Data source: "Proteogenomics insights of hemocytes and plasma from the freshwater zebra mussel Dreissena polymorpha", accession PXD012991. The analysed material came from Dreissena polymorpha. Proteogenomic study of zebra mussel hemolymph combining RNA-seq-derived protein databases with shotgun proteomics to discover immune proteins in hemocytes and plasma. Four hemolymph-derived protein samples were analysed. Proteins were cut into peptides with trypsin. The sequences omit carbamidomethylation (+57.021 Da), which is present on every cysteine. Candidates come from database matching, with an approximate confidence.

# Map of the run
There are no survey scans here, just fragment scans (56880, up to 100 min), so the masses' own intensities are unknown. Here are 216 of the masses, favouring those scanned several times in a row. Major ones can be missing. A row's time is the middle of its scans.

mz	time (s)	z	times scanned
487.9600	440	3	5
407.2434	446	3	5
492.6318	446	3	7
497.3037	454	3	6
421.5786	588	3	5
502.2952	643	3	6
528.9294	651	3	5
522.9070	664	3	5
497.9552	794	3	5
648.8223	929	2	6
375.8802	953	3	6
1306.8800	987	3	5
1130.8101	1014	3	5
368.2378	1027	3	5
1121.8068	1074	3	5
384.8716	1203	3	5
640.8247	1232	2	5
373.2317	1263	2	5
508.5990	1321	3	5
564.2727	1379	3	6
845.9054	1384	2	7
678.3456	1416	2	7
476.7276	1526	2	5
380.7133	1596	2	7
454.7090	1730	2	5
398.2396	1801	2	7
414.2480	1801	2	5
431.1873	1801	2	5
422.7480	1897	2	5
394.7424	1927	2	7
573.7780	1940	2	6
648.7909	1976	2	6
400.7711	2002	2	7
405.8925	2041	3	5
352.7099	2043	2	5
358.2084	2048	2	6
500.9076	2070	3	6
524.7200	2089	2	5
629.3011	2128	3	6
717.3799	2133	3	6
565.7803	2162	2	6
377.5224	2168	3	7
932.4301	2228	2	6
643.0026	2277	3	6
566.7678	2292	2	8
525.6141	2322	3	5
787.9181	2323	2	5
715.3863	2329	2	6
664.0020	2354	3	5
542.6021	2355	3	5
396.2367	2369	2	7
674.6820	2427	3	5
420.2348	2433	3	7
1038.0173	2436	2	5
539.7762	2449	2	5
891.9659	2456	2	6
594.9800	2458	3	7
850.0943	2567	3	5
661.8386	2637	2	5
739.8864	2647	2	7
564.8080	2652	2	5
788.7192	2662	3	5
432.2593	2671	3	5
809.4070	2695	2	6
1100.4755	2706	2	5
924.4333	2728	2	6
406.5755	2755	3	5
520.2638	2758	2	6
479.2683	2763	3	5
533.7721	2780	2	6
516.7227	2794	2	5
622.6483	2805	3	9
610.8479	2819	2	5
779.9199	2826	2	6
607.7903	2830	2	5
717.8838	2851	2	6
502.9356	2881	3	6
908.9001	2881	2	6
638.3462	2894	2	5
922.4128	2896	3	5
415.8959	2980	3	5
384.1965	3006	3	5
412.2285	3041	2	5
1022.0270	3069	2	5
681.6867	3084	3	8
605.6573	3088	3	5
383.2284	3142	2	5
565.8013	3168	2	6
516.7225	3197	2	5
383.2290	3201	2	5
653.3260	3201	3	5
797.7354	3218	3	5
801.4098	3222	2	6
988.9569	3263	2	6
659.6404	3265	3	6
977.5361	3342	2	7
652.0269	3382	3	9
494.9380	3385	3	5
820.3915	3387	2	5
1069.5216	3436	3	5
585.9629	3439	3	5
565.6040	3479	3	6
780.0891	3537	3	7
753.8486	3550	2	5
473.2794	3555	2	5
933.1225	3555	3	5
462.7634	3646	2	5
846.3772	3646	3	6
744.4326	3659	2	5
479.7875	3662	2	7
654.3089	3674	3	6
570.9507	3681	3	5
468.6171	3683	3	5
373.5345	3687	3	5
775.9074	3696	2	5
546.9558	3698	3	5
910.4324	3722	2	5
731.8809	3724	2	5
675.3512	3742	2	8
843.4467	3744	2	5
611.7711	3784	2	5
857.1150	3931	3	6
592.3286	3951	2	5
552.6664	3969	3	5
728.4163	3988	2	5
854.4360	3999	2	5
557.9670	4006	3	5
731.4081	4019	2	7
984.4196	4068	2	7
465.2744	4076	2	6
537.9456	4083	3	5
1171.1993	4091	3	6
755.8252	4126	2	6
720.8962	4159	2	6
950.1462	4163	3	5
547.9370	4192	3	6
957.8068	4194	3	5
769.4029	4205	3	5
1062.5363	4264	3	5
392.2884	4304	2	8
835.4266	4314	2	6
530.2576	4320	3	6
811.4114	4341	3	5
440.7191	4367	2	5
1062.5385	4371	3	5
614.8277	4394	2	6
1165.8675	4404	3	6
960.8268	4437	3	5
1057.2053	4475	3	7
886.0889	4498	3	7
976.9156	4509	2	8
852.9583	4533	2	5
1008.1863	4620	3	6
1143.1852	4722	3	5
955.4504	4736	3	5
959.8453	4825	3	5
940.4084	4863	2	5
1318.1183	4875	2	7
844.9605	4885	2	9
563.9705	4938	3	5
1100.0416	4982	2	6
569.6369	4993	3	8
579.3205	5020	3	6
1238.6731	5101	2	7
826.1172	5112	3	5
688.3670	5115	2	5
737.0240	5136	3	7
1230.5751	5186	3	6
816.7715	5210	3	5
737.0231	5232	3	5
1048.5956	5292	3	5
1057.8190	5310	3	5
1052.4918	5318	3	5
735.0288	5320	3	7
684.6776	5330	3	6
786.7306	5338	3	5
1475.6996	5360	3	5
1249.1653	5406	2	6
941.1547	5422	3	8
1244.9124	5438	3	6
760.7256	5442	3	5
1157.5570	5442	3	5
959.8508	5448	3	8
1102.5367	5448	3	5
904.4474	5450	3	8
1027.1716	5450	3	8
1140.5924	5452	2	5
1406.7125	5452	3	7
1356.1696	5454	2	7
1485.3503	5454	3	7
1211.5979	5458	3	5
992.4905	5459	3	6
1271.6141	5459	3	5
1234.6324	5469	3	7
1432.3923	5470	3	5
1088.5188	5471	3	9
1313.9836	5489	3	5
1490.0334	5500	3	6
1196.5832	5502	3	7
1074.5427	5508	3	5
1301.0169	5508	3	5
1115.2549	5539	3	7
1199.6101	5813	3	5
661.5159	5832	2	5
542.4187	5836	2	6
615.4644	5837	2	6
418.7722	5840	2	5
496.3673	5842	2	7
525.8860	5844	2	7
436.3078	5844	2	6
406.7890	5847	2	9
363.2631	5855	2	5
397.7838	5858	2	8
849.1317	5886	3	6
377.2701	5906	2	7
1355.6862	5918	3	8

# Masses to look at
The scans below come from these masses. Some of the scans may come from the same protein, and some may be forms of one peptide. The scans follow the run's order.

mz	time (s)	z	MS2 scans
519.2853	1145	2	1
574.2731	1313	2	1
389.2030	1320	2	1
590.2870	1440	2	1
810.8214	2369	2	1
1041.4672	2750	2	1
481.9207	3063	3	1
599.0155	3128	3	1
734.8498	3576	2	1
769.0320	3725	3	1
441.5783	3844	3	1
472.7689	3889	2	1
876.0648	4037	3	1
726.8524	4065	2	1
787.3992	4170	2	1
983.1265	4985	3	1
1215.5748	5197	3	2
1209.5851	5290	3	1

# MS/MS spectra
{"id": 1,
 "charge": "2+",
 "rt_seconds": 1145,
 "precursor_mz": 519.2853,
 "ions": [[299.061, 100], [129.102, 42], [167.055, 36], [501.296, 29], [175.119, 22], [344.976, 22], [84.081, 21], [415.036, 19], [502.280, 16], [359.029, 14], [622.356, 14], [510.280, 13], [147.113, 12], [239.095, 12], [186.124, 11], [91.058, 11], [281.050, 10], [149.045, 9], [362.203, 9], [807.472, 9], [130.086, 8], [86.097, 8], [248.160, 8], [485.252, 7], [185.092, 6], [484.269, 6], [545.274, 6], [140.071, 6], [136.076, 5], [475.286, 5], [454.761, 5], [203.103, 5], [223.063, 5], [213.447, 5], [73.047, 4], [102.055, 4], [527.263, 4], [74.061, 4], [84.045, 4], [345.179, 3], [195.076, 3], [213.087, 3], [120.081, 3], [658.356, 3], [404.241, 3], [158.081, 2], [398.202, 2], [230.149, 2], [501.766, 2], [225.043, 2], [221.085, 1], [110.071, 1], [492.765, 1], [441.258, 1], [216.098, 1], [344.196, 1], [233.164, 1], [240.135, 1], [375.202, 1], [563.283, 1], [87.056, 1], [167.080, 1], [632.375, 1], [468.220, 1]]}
Fragment annotation:
mz,ion
147.113,y1 +K
248.160,y2 +T
362.203,y3 +N
475.286,y4 +I
622.356,y5 +F
807.472,y7 +GK
404.241,y7^2
454.761,y8^2 +T
563.283,b5
129.102,y1-18
130.086,y1-17
230.149,y2-18
344.196,y3-18
345.179,y3-17
213.087,b2-18
398.202,b4-18
545.274,b5-18
658.356,b6-18
102.055,a1
203.103,a2
510.280,prec-18^2
375.202,int FIN
74.061,immonium T
84.045,immonium E-18
84.081,immonium K-17
86.097,immonium L/I
87.056,immonium N
120.081,immonium F
Leading candidate: ETGKFINTK
Posterior probability: 0.99
From: Large ribosomal subunit protein eL21 (DPMN_107316, A0A9D4QJP1)

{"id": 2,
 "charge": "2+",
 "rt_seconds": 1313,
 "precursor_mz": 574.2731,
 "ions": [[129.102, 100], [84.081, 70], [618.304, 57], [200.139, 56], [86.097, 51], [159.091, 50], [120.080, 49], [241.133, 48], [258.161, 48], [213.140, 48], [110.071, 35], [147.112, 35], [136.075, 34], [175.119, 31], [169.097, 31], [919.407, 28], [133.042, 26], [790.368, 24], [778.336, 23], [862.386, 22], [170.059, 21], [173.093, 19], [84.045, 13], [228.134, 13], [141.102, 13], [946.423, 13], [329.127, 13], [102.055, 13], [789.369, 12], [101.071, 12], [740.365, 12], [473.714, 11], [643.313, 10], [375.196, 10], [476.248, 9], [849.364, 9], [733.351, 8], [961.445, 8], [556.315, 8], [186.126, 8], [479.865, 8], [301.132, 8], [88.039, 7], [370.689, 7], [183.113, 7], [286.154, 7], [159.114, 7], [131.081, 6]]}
Fragment annotation:
mz,ion
147.112,y1 +K
375.196,y3 +NN
476.248,y4 +T
733.351,y6 +EQ
862.386,y7 +E
961.445,y8 +V
286.154,b2 +WV
129.102,y1-18
258.161,a2
84.045,immonium E-18
84.081,immonium K-17
101.071,immonium Q
102.055,immonium E
159.091,immonium W
Leading candidate: WVEEQTNNK
Posterior probability: 0.99
From: Serpin domain-containing protein (DPMN_160153, A0A9D4INI1)

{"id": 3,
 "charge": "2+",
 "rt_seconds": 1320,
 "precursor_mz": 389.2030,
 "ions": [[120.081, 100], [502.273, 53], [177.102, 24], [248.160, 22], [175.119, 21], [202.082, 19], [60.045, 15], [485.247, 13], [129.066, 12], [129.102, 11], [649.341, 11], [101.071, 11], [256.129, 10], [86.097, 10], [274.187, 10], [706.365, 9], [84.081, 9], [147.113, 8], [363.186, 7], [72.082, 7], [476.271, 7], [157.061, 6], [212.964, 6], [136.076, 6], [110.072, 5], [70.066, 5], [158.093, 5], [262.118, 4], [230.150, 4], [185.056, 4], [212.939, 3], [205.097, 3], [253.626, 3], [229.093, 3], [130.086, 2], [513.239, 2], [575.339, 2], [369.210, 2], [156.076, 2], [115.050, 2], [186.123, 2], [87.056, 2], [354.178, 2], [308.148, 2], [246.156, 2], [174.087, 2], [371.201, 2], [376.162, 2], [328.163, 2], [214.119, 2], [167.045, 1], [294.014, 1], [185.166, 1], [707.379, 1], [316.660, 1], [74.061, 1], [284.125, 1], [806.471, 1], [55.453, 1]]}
Fragment annotation:
mz,ion
175.119,y1 +R
274.187,y2 +V
502.273,y4 +NN
649.341,y5 +F
706.365,y6 +G
129.066,b2 +AG
158.093,y1-17
371.201,y3-17
485.247,y4-17
316.660,y5-17^2
101.071,a2
177.102,int GF-28
186.123,int NV-28
205.097,int GF
214.119,int NV
229.093,int NN
262.118,int FN
328.163,int NNV
376.162,int FNN
72.082,immonium V
87.056,immonium N
120.081,immonium F
Leading candidate: AGFNNVR
Posterior probability: 0.98
From: galactosylceramidase (DPMN_165280, A0A9D4IUG5)

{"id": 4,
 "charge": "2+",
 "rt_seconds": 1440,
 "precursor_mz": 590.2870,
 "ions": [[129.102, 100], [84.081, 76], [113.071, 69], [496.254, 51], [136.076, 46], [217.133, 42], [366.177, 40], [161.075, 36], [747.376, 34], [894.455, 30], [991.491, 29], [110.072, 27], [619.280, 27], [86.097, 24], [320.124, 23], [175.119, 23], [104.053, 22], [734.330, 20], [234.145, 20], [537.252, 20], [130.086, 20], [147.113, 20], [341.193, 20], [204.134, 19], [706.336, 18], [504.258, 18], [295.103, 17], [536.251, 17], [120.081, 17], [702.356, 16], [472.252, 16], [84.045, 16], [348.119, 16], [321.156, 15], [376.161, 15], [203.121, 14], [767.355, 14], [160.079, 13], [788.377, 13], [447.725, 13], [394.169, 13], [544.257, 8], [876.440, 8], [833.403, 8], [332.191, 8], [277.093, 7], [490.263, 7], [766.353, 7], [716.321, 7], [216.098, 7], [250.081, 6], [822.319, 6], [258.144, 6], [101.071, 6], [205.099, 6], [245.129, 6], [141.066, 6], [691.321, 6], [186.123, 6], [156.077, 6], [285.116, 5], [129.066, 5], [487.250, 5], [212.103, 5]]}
Fragment annotation:
mz,ion
147.113,y1 +K
204.134,y2 +G
341.193,y3 +H
504.258,y4 +Y
619.280,y5 +D
747.376,y6 +K
894.455,y7 +F
447.725,y7^2
991.491,y8 +P
496.254,y8^2
129.102,y1-18
130.086,y1-17
186.123,y2-18
876.440,y7-18
487.250,y8-18^2
544.257,b5-17
161.075,a2
788.377,int PFKDYH
84.081,immonium K-17
104.053,immonium M
110.072,immonium H
120.081,immonium F
136.076,immonium Y
Leading candidate: GMPFKDYHGK
Posterior probability: 0.99
From: Large ribosomal subunit protein eL21 (DPMN_107316, A0A9D4QJP1)

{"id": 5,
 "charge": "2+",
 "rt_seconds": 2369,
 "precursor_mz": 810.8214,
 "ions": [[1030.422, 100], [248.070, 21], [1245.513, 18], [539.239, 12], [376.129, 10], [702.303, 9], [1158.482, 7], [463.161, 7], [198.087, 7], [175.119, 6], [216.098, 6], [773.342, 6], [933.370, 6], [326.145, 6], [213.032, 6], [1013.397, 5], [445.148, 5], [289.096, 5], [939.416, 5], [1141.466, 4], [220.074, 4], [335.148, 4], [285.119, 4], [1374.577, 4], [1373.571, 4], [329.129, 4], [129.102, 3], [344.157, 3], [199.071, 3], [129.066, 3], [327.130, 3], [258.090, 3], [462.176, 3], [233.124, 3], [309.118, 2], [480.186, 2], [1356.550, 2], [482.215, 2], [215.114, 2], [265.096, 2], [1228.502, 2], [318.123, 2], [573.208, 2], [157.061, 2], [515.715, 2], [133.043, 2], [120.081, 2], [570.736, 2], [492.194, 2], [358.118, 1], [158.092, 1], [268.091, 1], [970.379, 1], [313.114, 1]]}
Fragment annotation:
mz,ion
175.119,y1 +R
335.148,y2 +C
482.215,y3 +F
539.239,y4 +G
702.303,y5 +Y
773.342,y6 +A
933.370,y7 +C
1030.422,y8 +P
515.715,y8^2
1158.482,y9 +Q
1245.513,y10 +S
1373.571,y11 +Q
248.070,b2 +SC
376.129,b3 +Q
463.161,b4 +S
158.092,y1-17
318.123,y2-17
1013.397,y8-17
1356.550,y11-17
358.118,b3-18
445.148,b4-18
573.208,b5-18
220.074,a2
198.087,int QS-18
216.098,int QS
258.090,int PC
289.096,int CQ
326.145,int QSQ-18
329.129,int PCA
344.157,int QSQ
492.194,int PCAY
120.081,immonium F
133.043,immonium C(cam)
1374.577,y11 M+1
Leading candidate: SCQSQPCAYGFCR
Posterior probability: 0.99
From: Uncharacterized protein (DPMN_186528, A0A9D4DNF8)

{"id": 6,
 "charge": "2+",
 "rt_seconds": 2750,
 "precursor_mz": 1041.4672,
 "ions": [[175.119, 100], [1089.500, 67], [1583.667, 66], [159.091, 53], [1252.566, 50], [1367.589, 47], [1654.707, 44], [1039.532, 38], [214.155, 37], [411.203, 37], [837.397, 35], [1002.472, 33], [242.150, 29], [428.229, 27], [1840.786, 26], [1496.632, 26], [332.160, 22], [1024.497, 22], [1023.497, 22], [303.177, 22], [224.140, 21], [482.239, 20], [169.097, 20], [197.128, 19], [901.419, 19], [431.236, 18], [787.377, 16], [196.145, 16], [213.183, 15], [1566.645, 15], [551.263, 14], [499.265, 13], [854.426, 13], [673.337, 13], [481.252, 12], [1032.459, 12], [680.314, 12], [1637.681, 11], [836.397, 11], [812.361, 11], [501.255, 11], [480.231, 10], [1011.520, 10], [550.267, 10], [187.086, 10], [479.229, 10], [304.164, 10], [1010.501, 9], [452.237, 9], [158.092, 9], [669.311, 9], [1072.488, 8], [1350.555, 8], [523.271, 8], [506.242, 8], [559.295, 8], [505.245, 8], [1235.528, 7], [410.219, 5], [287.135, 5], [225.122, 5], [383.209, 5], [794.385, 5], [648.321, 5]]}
Fragment annotation:
mz,ion
175.119,y1 +R
303.177,y3 +GA
431.236,y4 +Q
559.295,y5 +Q
673.337,y6 +N
787.377,y7 +N
901.419,y8 +N
1002.472,y9 +T
1089.500,y10 +S
1252.566,y11 +Y
1367.589,y12 +D
1496.632,y13 +E
1583.667,y14 +S
1654.707,y15 +A
1840.786,y16 +W
242.150,b2 +QL
428.229,b3 +W
499.265,b4 +A
158.092,y1-17
1072.488,y10-17
1235.528,y11-17
1350.555,y12-17
1566.645,y14-17
1637.681,y15-17
224.140,b2-18
225.122,b2-17
410.219,b3-18
411.203,b3-17
481.252,b4-18
482.239,b4-17
812.361,b7-18
214.155,a2
1032.459,prec-18^2
159.091,immonium W
Leading candidate: QLWASEDYSTNNNQQGAR
Posterior probability: 0.99
From: galactosylceramidase (DPMN_165280, A0A9D4IUG5)

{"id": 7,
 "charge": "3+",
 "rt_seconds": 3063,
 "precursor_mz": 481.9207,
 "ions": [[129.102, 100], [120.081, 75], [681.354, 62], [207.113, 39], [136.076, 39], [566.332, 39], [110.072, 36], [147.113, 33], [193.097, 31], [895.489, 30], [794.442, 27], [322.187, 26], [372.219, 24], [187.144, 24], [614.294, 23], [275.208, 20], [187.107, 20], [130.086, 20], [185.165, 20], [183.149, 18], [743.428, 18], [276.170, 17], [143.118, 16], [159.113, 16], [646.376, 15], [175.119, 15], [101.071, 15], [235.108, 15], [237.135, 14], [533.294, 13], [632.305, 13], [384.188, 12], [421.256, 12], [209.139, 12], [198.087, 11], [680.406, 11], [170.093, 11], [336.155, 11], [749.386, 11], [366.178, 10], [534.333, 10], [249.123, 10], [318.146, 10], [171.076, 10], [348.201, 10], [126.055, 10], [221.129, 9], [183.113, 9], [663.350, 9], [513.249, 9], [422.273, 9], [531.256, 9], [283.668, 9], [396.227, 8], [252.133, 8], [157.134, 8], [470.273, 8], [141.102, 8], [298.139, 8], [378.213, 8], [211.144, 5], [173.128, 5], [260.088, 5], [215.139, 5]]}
Fragment annotation:
mz,ion
147.113,y1 +K
275.208,y2 +K
422.273,y3 +F
566.332,y5 +GS
283.668,y5^2
681.354,y6 +D
794.442,y7 +L
895.489,y8 +T
129.102,y1-18
130.086,y1-17
663.350,y6-18
198.087,b2-18
298.139,b3-17
384.188,b4-18
531.256,b5-18
632.305,b6-18
101.071,a1
260.088,int DGS
318.146,int SFT-18
336.155,int SFT
120.081,immonium F
Leading candidate: QSVSFTLDGSFKK
Posterior probability: 0.99
From: galactosylceramidase (DPMN_165280, A0A9D4IUG5)

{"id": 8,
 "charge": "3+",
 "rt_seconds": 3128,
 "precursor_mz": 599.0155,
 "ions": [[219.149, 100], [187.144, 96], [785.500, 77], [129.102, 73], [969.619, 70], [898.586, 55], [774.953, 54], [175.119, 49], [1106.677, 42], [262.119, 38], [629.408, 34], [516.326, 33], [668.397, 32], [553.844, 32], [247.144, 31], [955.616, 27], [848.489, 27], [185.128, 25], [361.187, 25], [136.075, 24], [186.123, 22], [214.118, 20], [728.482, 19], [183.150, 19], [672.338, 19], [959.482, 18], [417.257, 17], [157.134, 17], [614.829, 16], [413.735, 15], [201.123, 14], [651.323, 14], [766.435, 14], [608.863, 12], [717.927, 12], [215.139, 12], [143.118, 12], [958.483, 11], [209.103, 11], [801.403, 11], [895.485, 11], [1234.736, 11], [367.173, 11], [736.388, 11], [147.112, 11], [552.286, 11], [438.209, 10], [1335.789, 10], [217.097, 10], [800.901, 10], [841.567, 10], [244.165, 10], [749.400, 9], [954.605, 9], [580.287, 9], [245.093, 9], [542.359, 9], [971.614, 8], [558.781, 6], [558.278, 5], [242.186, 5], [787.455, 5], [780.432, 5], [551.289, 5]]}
Fragment annotation:
mz,ion
175.119,y1 +R
417.257,y3 +NK
516.326,y4 +V
629.408,y5 +I
728.482,y6 +V
785.500,y7 +G
898.586,y8 +L
969.619,y9 +A
1106.677,y10 +H
553.844,y10^2
1234.736,y11 +Q
1335.789,y12 +T
668.397,y12^2
717.927,y13^2 +V
774.953,y14^2 +N
848.489,y15^2 +F
247.144,b2 +VF
361.187,b3 +N
766.435,y14-17^2
672.338,b6-17
219.149,a2
157.134,int AL-28
185.128,int AL
186.123,int NV-28
201.123,int VT
209.103,int HA
214.118,int NV
262.119,int FN
367.173,int TQH
438.209,int TQHA
Leading candidate: VFNVTQHALGVIVNKR
Posterior probability: 0.99
From: Large ribosomal subunit protein eL21 (DPMN_107316, A0A9D4QJP1)

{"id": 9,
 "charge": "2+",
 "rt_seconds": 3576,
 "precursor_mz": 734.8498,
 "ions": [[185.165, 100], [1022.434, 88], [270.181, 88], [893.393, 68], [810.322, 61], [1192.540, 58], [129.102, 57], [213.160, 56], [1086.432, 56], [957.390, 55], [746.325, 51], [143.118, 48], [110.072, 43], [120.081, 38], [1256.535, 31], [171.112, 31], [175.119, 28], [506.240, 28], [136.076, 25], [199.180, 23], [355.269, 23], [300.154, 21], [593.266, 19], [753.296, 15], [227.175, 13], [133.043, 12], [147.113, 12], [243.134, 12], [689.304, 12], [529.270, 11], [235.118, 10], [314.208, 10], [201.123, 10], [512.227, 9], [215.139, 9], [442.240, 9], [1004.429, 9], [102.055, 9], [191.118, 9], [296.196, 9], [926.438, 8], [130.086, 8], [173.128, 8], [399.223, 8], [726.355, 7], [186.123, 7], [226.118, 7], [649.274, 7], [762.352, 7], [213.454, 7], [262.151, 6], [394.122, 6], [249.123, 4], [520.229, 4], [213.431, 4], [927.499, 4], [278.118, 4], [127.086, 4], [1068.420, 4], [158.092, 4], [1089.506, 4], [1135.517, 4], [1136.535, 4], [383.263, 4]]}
Fragment annotation:
mz,ion
175.119,y1 +R
262.151,y2 +S
506.240,y4 +PM(+15.99)
593.266,y5 +S
753.296,y6 +C
810.322,y7 +G
957.390,y8 +F
1086.432,y9 +E
1256.535,y11 +GI
213.160,b2 +LV
270.181,b3 +G
383.263,b4 +I
158.092,y1-17
442.240,y4-64
529.270,y5-64
689.304,y6-64
746.325,y7-64
893.393,y8-64
1022.434,y9-64
1068.420,y9-18
1135.517,y10-64
1192.540,y11-64
185.165,a2
355.269,a4
143.118,int GI-28
171.112,int GI
215.139,int IE-28
243.134,int IE
300.154,int GIE
399.223,int VGIE
102.055,immonium E
120.081,immonium F
133.043,immonium C(cam)
Leading candidate: LVGIEFGCSPM(+15.99)SR
Posterior probability: 0.99
From: Uncharacterized protein (DPMN_186528, A0A9D4DNF8)

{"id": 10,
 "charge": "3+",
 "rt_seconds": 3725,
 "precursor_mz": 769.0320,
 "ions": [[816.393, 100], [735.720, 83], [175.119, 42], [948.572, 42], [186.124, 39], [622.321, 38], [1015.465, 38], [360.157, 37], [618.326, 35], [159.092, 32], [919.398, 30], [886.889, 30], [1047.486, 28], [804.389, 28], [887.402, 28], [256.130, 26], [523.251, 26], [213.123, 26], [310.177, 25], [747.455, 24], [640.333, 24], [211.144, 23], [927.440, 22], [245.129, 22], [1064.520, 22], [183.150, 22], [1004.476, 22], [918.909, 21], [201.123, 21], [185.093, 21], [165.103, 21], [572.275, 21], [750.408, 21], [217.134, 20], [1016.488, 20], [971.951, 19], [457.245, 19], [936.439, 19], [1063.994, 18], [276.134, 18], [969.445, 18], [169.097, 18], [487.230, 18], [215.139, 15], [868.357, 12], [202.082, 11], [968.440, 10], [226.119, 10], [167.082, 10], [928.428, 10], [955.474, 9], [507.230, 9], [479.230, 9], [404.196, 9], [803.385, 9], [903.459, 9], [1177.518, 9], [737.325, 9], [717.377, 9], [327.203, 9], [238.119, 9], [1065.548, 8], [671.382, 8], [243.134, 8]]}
Fragment annotation:
mz,ion
310.177,y2 +YK
457.245,y3 +F
572.275,y4 +D
816.393,y6 +PF
523.251,y8^2 +TQ
186.124,b2 +GK
487.230,b4 +WD
169.097,b2-17
360.157,int PFD
159.092,immonium W
Leading candidate: GKWDKPFEASNTQPFDFYK
Posterior probability: 0.90
From: Serpin domain-containing protein (DPMN_160153, A0A9D4INI1)

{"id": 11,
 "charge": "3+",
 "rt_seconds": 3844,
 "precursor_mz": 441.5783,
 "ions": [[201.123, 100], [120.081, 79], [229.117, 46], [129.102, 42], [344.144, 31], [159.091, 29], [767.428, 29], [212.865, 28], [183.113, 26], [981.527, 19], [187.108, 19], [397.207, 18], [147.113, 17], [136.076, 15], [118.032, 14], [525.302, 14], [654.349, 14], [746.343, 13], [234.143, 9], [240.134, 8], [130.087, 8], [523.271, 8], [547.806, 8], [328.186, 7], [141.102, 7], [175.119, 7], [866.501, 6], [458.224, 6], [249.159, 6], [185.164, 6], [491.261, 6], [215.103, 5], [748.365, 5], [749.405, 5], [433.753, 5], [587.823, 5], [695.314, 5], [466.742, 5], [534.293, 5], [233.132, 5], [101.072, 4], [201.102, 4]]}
Fragment annotation:
mz,ion
147.113,y1 +K
234.143,y2 +S
397.207,y3 +Y
525.302,y4 +K
654.349,y5 +E
767.428,y6 +L
866.501,y7 +V
433.753,y7^2
981.527,y8 +D
491.261,y8^2
547.806,y9^2 +L
229.117,b2 +LD
129.102,y1-18
130.087,y1-17
749.405,y6-18
201.123,a2
187.108,int DV-28
215.103,int DV
328.186,int LDV
344.144,int DLD
534.293,int LEKY
136.076,immonium Y
Leading candidate: LDLDVLEKYSK
Posterior probability: 0.99
From: Serpin domain-containing protein (DPMN_160153, A0A9D4INI1)

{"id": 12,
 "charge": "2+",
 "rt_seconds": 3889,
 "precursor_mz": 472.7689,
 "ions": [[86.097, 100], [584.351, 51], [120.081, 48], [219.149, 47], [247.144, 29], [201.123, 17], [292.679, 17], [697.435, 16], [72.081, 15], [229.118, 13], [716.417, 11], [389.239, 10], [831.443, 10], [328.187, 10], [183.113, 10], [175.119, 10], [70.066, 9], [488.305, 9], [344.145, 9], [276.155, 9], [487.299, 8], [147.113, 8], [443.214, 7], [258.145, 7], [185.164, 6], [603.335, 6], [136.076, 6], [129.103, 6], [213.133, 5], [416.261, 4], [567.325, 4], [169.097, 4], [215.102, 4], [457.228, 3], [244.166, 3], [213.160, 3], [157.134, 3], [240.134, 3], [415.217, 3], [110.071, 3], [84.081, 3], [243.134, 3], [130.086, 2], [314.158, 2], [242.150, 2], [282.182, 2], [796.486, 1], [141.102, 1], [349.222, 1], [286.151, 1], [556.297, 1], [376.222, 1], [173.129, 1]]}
Compared with scan 11, this peptide measures about 378.19 Da lighter. Shared peaks include that scan's b2 and y1. Shifted by that mass: that scan's y5 to 276.155 (y2 here), y6 to 389.239 (y3 here), y7 to 488.305 (y4 here), y8 to 603.335 (y5 here).
Fragment annotation:
mz,ion
147.113,y1 +K
276.155,y2 +E
389.239,y3 +L
488.305,y4 +V
603.335,y5 +D
716.417,y6 +L
831.443,y7 +D
229.118,b2 +LD
457.228,b4 +LD
556.297,b5 +V
129.103,y1-18
130.086,y1-17
258.145,y2-18
201.123,a2
328.187,int LDV
344.145,int DLD
443.214,int DLDV
72.081,immonium V
84.081,immonium K-17
86.097,immonium L/I
Leading candidate: LDLDVLEK
Posterior probability: 0.99
From: Serpin domain-containing protein (DPMN_160153, A0A9D4INI1)
Likely co-fragmented peptide: FVLPALQR/2 at m/z 472.29, with y1 175.119, b2 247.144, y3 416.261, y4 487.299, y5 584.351, y6 697.435

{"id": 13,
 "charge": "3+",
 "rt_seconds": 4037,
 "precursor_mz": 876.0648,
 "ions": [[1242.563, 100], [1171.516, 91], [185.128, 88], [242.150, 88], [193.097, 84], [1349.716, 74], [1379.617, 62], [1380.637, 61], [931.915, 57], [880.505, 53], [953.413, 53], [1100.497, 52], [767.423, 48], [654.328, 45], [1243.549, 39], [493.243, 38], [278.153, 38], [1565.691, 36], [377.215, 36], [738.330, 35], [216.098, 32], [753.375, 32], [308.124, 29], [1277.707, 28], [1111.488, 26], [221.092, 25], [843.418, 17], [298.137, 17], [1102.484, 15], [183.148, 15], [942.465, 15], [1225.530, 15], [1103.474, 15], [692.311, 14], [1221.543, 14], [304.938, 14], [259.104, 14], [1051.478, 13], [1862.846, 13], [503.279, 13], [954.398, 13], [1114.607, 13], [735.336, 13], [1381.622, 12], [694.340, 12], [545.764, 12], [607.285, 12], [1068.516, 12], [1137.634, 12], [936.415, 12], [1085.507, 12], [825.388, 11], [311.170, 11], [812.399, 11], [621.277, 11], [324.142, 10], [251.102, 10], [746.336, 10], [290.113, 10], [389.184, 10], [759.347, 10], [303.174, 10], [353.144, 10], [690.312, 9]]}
Fragment annotation:
mz,ion
278.153,y2 +MK
493.243,y4 +SQ
607.285,y5 +N
738.330,y6 +M
953.413,y8 +SQ
1100.497,y9 +F
1171.516,y10 +A
1242.563,y11 +A
1379.617,y12 +H
690.312,y12^2
1565.691,y13 +W
1862.846,y16 +PAE
931.915,y16^2
1111.488,y20^2
1221.543,y22^2 +GY
185.128,b2 +AL
242.150,b3 +G
389.184,y3-17
1225.530,y11-17
746.336,b8-18
936.415,b18-17^2
1102.484,b21-17^2
193.097,int GY-28
216.098,int NT
221.092,int GY
251.102,int YS
259.104,int SGN
290.113,int GYS-18
298.137,int PAE
308.124,int GYS
324.142,int WH
621.277,int PAEWH
692.311,int PAEWHA
Leading candidate: ALGYSGNTPAEWHAAFSQMNSQMK
Posterior probability: 0.99
From: Serpin domain-containing protein (DPMN_160153, A0A9D4INI1)

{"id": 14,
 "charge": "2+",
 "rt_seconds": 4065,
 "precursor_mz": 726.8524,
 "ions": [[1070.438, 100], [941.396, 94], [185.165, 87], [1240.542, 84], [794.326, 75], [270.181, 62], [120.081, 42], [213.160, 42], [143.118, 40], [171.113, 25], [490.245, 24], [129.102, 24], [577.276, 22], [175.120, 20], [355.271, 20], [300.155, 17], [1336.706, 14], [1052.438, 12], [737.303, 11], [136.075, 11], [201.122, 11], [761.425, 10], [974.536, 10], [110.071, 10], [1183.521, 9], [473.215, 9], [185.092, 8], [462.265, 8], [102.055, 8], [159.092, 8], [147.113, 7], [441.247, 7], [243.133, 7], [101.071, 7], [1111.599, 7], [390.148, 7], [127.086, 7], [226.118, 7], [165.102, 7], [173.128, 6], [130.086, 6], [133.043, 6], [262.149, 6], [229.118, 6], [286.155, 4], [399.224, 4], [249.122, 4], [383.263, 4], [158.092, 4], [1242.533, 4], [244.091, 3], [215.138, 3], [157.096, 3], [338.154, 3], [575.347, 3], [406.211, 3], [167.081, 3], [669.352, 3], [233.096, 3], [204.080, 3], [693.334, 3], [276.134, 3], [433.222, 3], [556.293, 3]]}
Against scan 9, the neutral mass is about 15.99 Da lighter. Shared peaks include scan 9's b2, b3, b4, y1 and y2. Moved by the same mass: scan 9's y4 to 490.245, y5 to 577.276, y6 to 737.303, y7 to 794.326, y8 to 941.396.
Fragment annotation:
mz,ion
175.120,y1 +R
262.149,y2 +S
490.245,y4 +PM
577.276,y5 +S
737.303,y6 +C
794.326,y7 +G
941.396,y8 +F
1070.438,y9 +E
1183.521,y10 +I
1240.542,y11 +G
213.160,b2 +LV
270.181,b3 +G
383.263,b4 +I
158.092,y1-17
473.215,y4-17
185.165,a2
355.271,a4
129.102,int VG-28
143.118,int GI-28
157.096,int VG
167.081,int SP-18
171.113,int GI
185.092,int SP
215.138,int IE-28
243.133,int IE
300.155,int GIE
399.224,int VGIE
102.055,immonium E
120.081,immonium F
133.043,immonium C(cam)
Leading candidate: LVGIEFGCSPMSR
Posterior probability: 0.99
From: Uncharacterized protein (DPMN_186528, A0A9D4DNF8)

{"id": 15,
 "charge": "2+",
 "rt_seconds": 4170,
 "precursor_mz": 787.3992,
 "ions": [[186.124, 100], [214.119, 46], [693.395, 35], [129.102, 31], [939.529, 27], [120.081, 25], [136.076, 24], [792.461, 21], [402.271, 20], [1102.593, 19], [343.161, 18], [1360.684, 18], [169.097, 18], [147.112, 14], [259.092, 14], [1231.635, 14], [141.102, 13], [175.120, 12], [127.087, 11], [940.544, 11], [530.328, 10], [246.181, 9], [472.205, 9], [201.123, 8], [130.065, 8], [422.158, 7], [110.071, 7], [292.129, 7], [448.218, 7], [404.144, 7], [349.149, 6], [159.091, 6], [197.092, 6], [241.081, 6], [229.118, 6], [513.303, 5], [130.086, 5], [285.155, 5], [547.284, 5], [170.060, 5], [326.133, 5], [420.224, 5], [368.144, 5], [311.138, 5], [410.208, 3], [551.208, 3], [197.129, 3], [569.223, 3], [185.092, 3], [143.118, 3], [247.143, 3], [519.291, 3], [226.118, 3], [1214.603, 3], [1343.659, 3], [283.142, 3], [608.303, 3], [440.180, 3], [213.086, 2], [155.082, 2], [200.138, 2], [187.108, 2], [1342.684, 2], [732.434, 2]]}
Fragment annotation:
mz,ion
147.112,y1 +K
246.181,y2 +V
402.271,y4 +GV
530.328,y5 +Q
693.395,y6 +Y
792.461,y7 +V
939.529,y8 +F
1102.593,y9 +Y
1231.635,y10 +E
1360.684,y11 +E
214.119,b2 +NV
343.161,b3 +E
472.205,b4 +E
129.102,y1-18
130.086,y1-17
513.303,y5-17
1214.603,y10-17
1343.659,y11-17
197.092,b2-17
326.133,b3-17
186.124,a2
201.123,int VE-28
229.118,int VE
241.081,int EE-18
247.143,int FV
259.092,int EE
283.142,int YF-28
285.155,int QGV
292.129,int YQ
311.138,int YF
349.149,int YQG
404.144,int EEY-18
410.208,int YFV
422.158,int EEY
440.180,int EYF
448.218,int VYQG
569.223,int EEYF
120.081,immonium F
136.076,immonium Y
Leading candidate: NVEEYFVYQGVVK
Posterior probability: 0.99
From: galactosylceramidase (DPMN_165280, A0A9D4IUG5)

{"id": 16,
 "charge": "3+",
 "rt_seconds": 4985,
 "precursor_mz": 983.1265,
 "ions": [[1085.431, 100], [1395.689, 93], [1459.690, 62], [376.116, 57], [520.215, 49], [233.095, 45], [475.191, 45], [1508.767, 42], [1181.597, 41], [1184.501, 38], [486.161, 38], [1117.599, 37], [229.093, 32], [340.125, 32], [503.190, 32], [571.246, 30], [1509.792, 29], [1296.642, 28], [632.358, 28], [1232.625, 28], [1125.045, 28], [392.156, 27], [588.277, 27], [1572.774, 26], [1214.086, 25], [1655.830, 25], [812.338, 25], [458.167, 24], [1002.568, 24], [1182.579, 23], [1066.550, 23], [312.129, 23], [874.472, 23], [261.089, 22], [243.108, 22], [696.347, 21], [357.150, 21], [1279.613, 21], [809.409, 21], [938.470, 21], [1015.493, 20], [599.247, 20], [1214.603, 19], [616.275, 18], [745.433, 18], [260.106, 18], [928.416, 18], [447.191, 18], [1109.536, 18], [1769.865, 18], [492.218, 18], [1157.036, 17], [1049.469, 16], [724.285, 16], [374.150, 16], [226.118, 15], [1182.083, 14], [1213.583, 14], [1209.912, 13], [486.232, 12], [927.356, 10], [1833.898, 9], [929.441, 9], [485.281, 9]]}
Fragment annotation:
mz,ion
696.347,y5
938.470,y7 +EI
1181.597,y9 +DK
1296.642,y10 +D
1459.690,y11 +Y
1572.774,y12 +I
1833.898,y14 +NF
1157.036,y18^2
1213.583,y19^2 +I
243.108,b3 +GAN
357.150,b4 +N
520.215,b5 +Y
485.281,y4-64
745.433,y6-64
874.472,y7-64
1002.568,y8-64
1117.599,y9-64
1232.625,y10-64
1279.613,y10-17
1395.689,y11-64
1508.767,y12-64
1655.830,y13-64
340.125,b4-17
503.190,b5-17
616.275,b6-17
492.218,a5
374.150,int MQN
392.156,int NNY
1214.086,y19^2 M+1
Leading candidate: GANNYIGYMQNFIYDDKEIFNLM(+15.99)R via the M+2 peak
Posterior probability: 0.99
From: Uncharacterized protein (DPMN_186528, A0A9D4DNF8)

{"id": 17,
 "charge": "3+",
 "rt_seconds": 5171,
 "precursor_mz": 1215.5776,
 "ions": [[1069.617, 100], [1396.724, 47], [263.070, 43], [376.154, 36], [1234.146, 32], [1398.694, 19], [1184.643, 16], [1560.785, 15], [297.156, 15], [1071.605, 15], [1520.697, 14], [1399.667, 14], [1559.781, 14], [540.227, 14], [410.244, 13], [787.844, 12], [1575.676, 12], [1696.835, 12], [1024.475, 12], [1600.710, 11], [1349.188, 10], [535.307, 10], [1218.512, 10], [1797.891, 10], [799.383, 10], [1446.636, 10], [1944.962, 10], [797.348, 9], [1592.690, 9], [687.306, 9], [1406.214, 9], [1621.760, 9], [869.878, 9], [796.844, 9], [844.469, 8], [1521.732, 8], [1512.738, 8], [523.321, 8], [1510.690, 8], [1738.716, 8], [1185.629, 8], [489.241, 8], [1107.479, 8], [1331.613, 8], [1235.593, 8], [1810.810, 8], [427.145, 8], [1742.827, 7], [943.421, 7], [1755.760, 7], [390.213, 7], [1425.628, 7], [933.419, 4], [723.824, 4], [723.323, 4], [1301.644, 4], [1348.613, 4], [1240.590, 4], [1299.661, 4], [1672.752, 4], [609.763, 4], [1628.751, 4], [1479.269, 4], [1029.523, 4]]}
Fragment annotation:
mz,ion
390.213,y3 +WGK
1235.593,y11
1510.690,y14 +SST
1810.810,y16 +HY
263.070,b2 +DM(+15.99)
376.154,b3 +L
489.241,b4 +L
1398.694,y26-17^2
1425.628,b26-18^2
Leading candidate: DM(+15.99)LLDPELSSAVDIFGIHYSSTQSNMGSLQWGK via the M+2 peak
Posterior probability: 0.60
Not ruled out: anything else (0.40)
From: galactosylceramidase (DPMN_165280, A0A9D4IUG5), if the peptide is right

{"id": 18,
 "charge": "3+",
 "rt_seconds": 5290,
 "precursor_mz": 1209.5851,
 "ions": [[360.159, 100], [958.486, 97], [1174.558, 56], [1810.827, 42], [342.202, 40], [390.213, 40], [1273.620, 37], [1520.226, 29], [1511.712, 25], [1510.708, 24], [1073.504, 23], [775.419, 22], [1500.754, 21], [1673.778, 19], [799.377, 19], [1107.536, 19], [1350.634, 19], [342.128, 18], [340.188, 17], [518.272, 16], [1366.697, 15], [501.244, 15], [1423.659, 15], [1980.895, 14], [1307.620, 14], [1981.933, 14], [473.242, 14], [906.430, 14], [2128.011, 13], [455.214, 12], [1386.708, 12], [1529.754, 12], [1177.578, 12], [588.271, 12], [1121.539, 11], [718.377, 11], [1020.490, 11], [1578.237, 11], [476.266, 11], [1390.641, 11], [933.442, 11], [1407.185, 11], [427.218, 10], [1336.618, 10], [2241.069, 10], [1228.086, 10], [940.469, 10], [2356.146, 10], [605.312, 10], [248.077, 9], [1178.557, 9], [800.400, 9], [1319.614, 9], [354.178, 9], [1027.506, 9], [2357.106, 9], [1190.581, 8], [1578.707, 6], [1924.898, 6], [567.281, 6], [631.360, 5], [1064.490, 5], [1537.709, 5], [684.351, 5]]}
Fragment annotation:
mz,ion
390.213,y3 +WGK
518.272,y4 +Q
631.360,y5 +L
718.377,y6 +S
775.419,y7 +G
1020.490,y9 +NM
1107.536,y10 +S
1336.618,y12 +TQ
1423.659,y13 +S
1510.708,y14 +S
1673.778,y15 +Y
1810.827,y16 +H
1980.895,y18 +GI
2128.011,y19 +F
1064.490,y19^2
2241.069,y20 +I
2356.146,y21 +D
1178.557,y21^2
1228.086,y22^2 +V
1350.634,y25^2 +SSA
1407.185,y26^2 +L
1520.226,y28^2 +PE
360.159,b3 +DML
473.242,b4 +L
588.271,b5 +D
501.244,y4-17
1319.614,y12-17
1511.712,y28-17^2
340.188,int PEL
342.128,int DPE
342.202,int LLD
427.218,int PELS
455.214,int LDPE
Leading candidate: DMLLDPELSSAVDIFGIHYSSTQSNMGSLQWGK
Posterior probability: 0.90
From: galactosylceramidase (DPMN_165280, A0A9D4IUG5)

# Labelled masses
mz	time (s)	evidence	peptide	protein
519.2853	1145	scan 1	ETGKFINTK	Large ribosomal subunit protein eL21 (A0A9D4QJP1)
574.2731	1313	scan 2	WVEEQTNNK	Serpin domain-containing protein (A0A9D4INI1)
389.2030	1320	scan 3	AGFNNVR	galactosylceramidase (A0A9D4IUG5)
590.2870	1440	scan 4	GMPFKDYHGK	Large ribosomal subunit protein eL21 (A0A9D4QJP1)
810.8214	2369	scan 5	SCQSQPCAYGFCR	Uncharacterized protein (A0A9D4DNF8)
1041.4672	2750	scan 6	QLWASEDYSTNNNQQGAR	galactosylceramidase (A0A9D4IUG5)
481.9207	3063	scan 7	QSVSFTLDGSFKK	galactosylceramidase (A0A9D4IUG5)
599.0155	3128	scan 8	VFNVTQHALGVIVNKR	Large ribosomal subunit protein eL21 (A0A9D4QJP1)
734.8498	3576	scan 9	LVGIEFGCSPM(+15.99)SR	Uncharacterized protein (A0A9D4DNF8)
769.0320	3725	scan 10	GKWDKPFEASNTQPFDFYK	Serpin domain-containing protein (A0A9D4INI1)
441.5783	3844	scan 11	LDLDVLEKYSK	Serpin domain-containing protein (A0A9D4INI1)
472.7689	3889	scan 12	LDLDVLEK	Serpin domain-containing protein (A0A9D4INI1)
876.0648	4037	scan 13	ALGYSGNTPAEWHAAFSQMNSQMK	Serpin domain-containing protein (A0A9D4INI1)
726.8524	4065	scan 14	LVGIEFGCSPMSR	Uncharacterized protein (A0A9D4DNF8)
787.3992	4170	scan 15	NVEEYFVYQGVVK	galactosylceramidase (A0A9D4IUG5)
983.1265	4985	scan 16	GANNYIGYMQNFIYDDKEIFNLM(+15.99)R via the M+2 peak	Uncharacterized protein (A0A9D4DNF8)
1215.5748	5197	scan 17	DM(+15.99)LLDPELSSAVDIFGIHYSSTQSNMGSLQWGK via the M+2 peak (uncertain)	galactosylceramidase (A0A9D4IUG5), if the peptide is right
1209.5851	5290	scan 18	DMLLDPELSSAVDIFGIHYSSTQSNMGSLQWGK	galactosylceramidase (A0A9D4IUG5)

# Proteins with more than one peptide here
- Scans 1, 4 and 8: 3 peptides of Large ribosomal subunit protein eL21 (DPMN_107316, A0A9D4QJP1). These scans cover residues 51-60, 64-79 and 121-129 of its 160 residues.
- Scans 2, 10, 11, 12 and 13: 5 peptides of Serpin domain-containing protein (DPMN_160153, A0A9D4INI1). These scans cover residues 53-76, 97-107, 136-144 and 170-188 of its 378 residues.
- Scans 3, 6, 7, 15 and 18: 5 peptides of galactosylceramidase (DPMN_165280, A0A9D4IUG5). These scans cover residues 192-198, 216-266, 393-405 and 423-435 of its 672 residues. Scan 17 may belong here too.
- Scans 5, 9, 14 and 16: 3 peptides of Uncharacterized protein (DPMN_186528, A0A9D4DNF8). These scans cover residues 423-448 and 607-630 of its 1010 residues.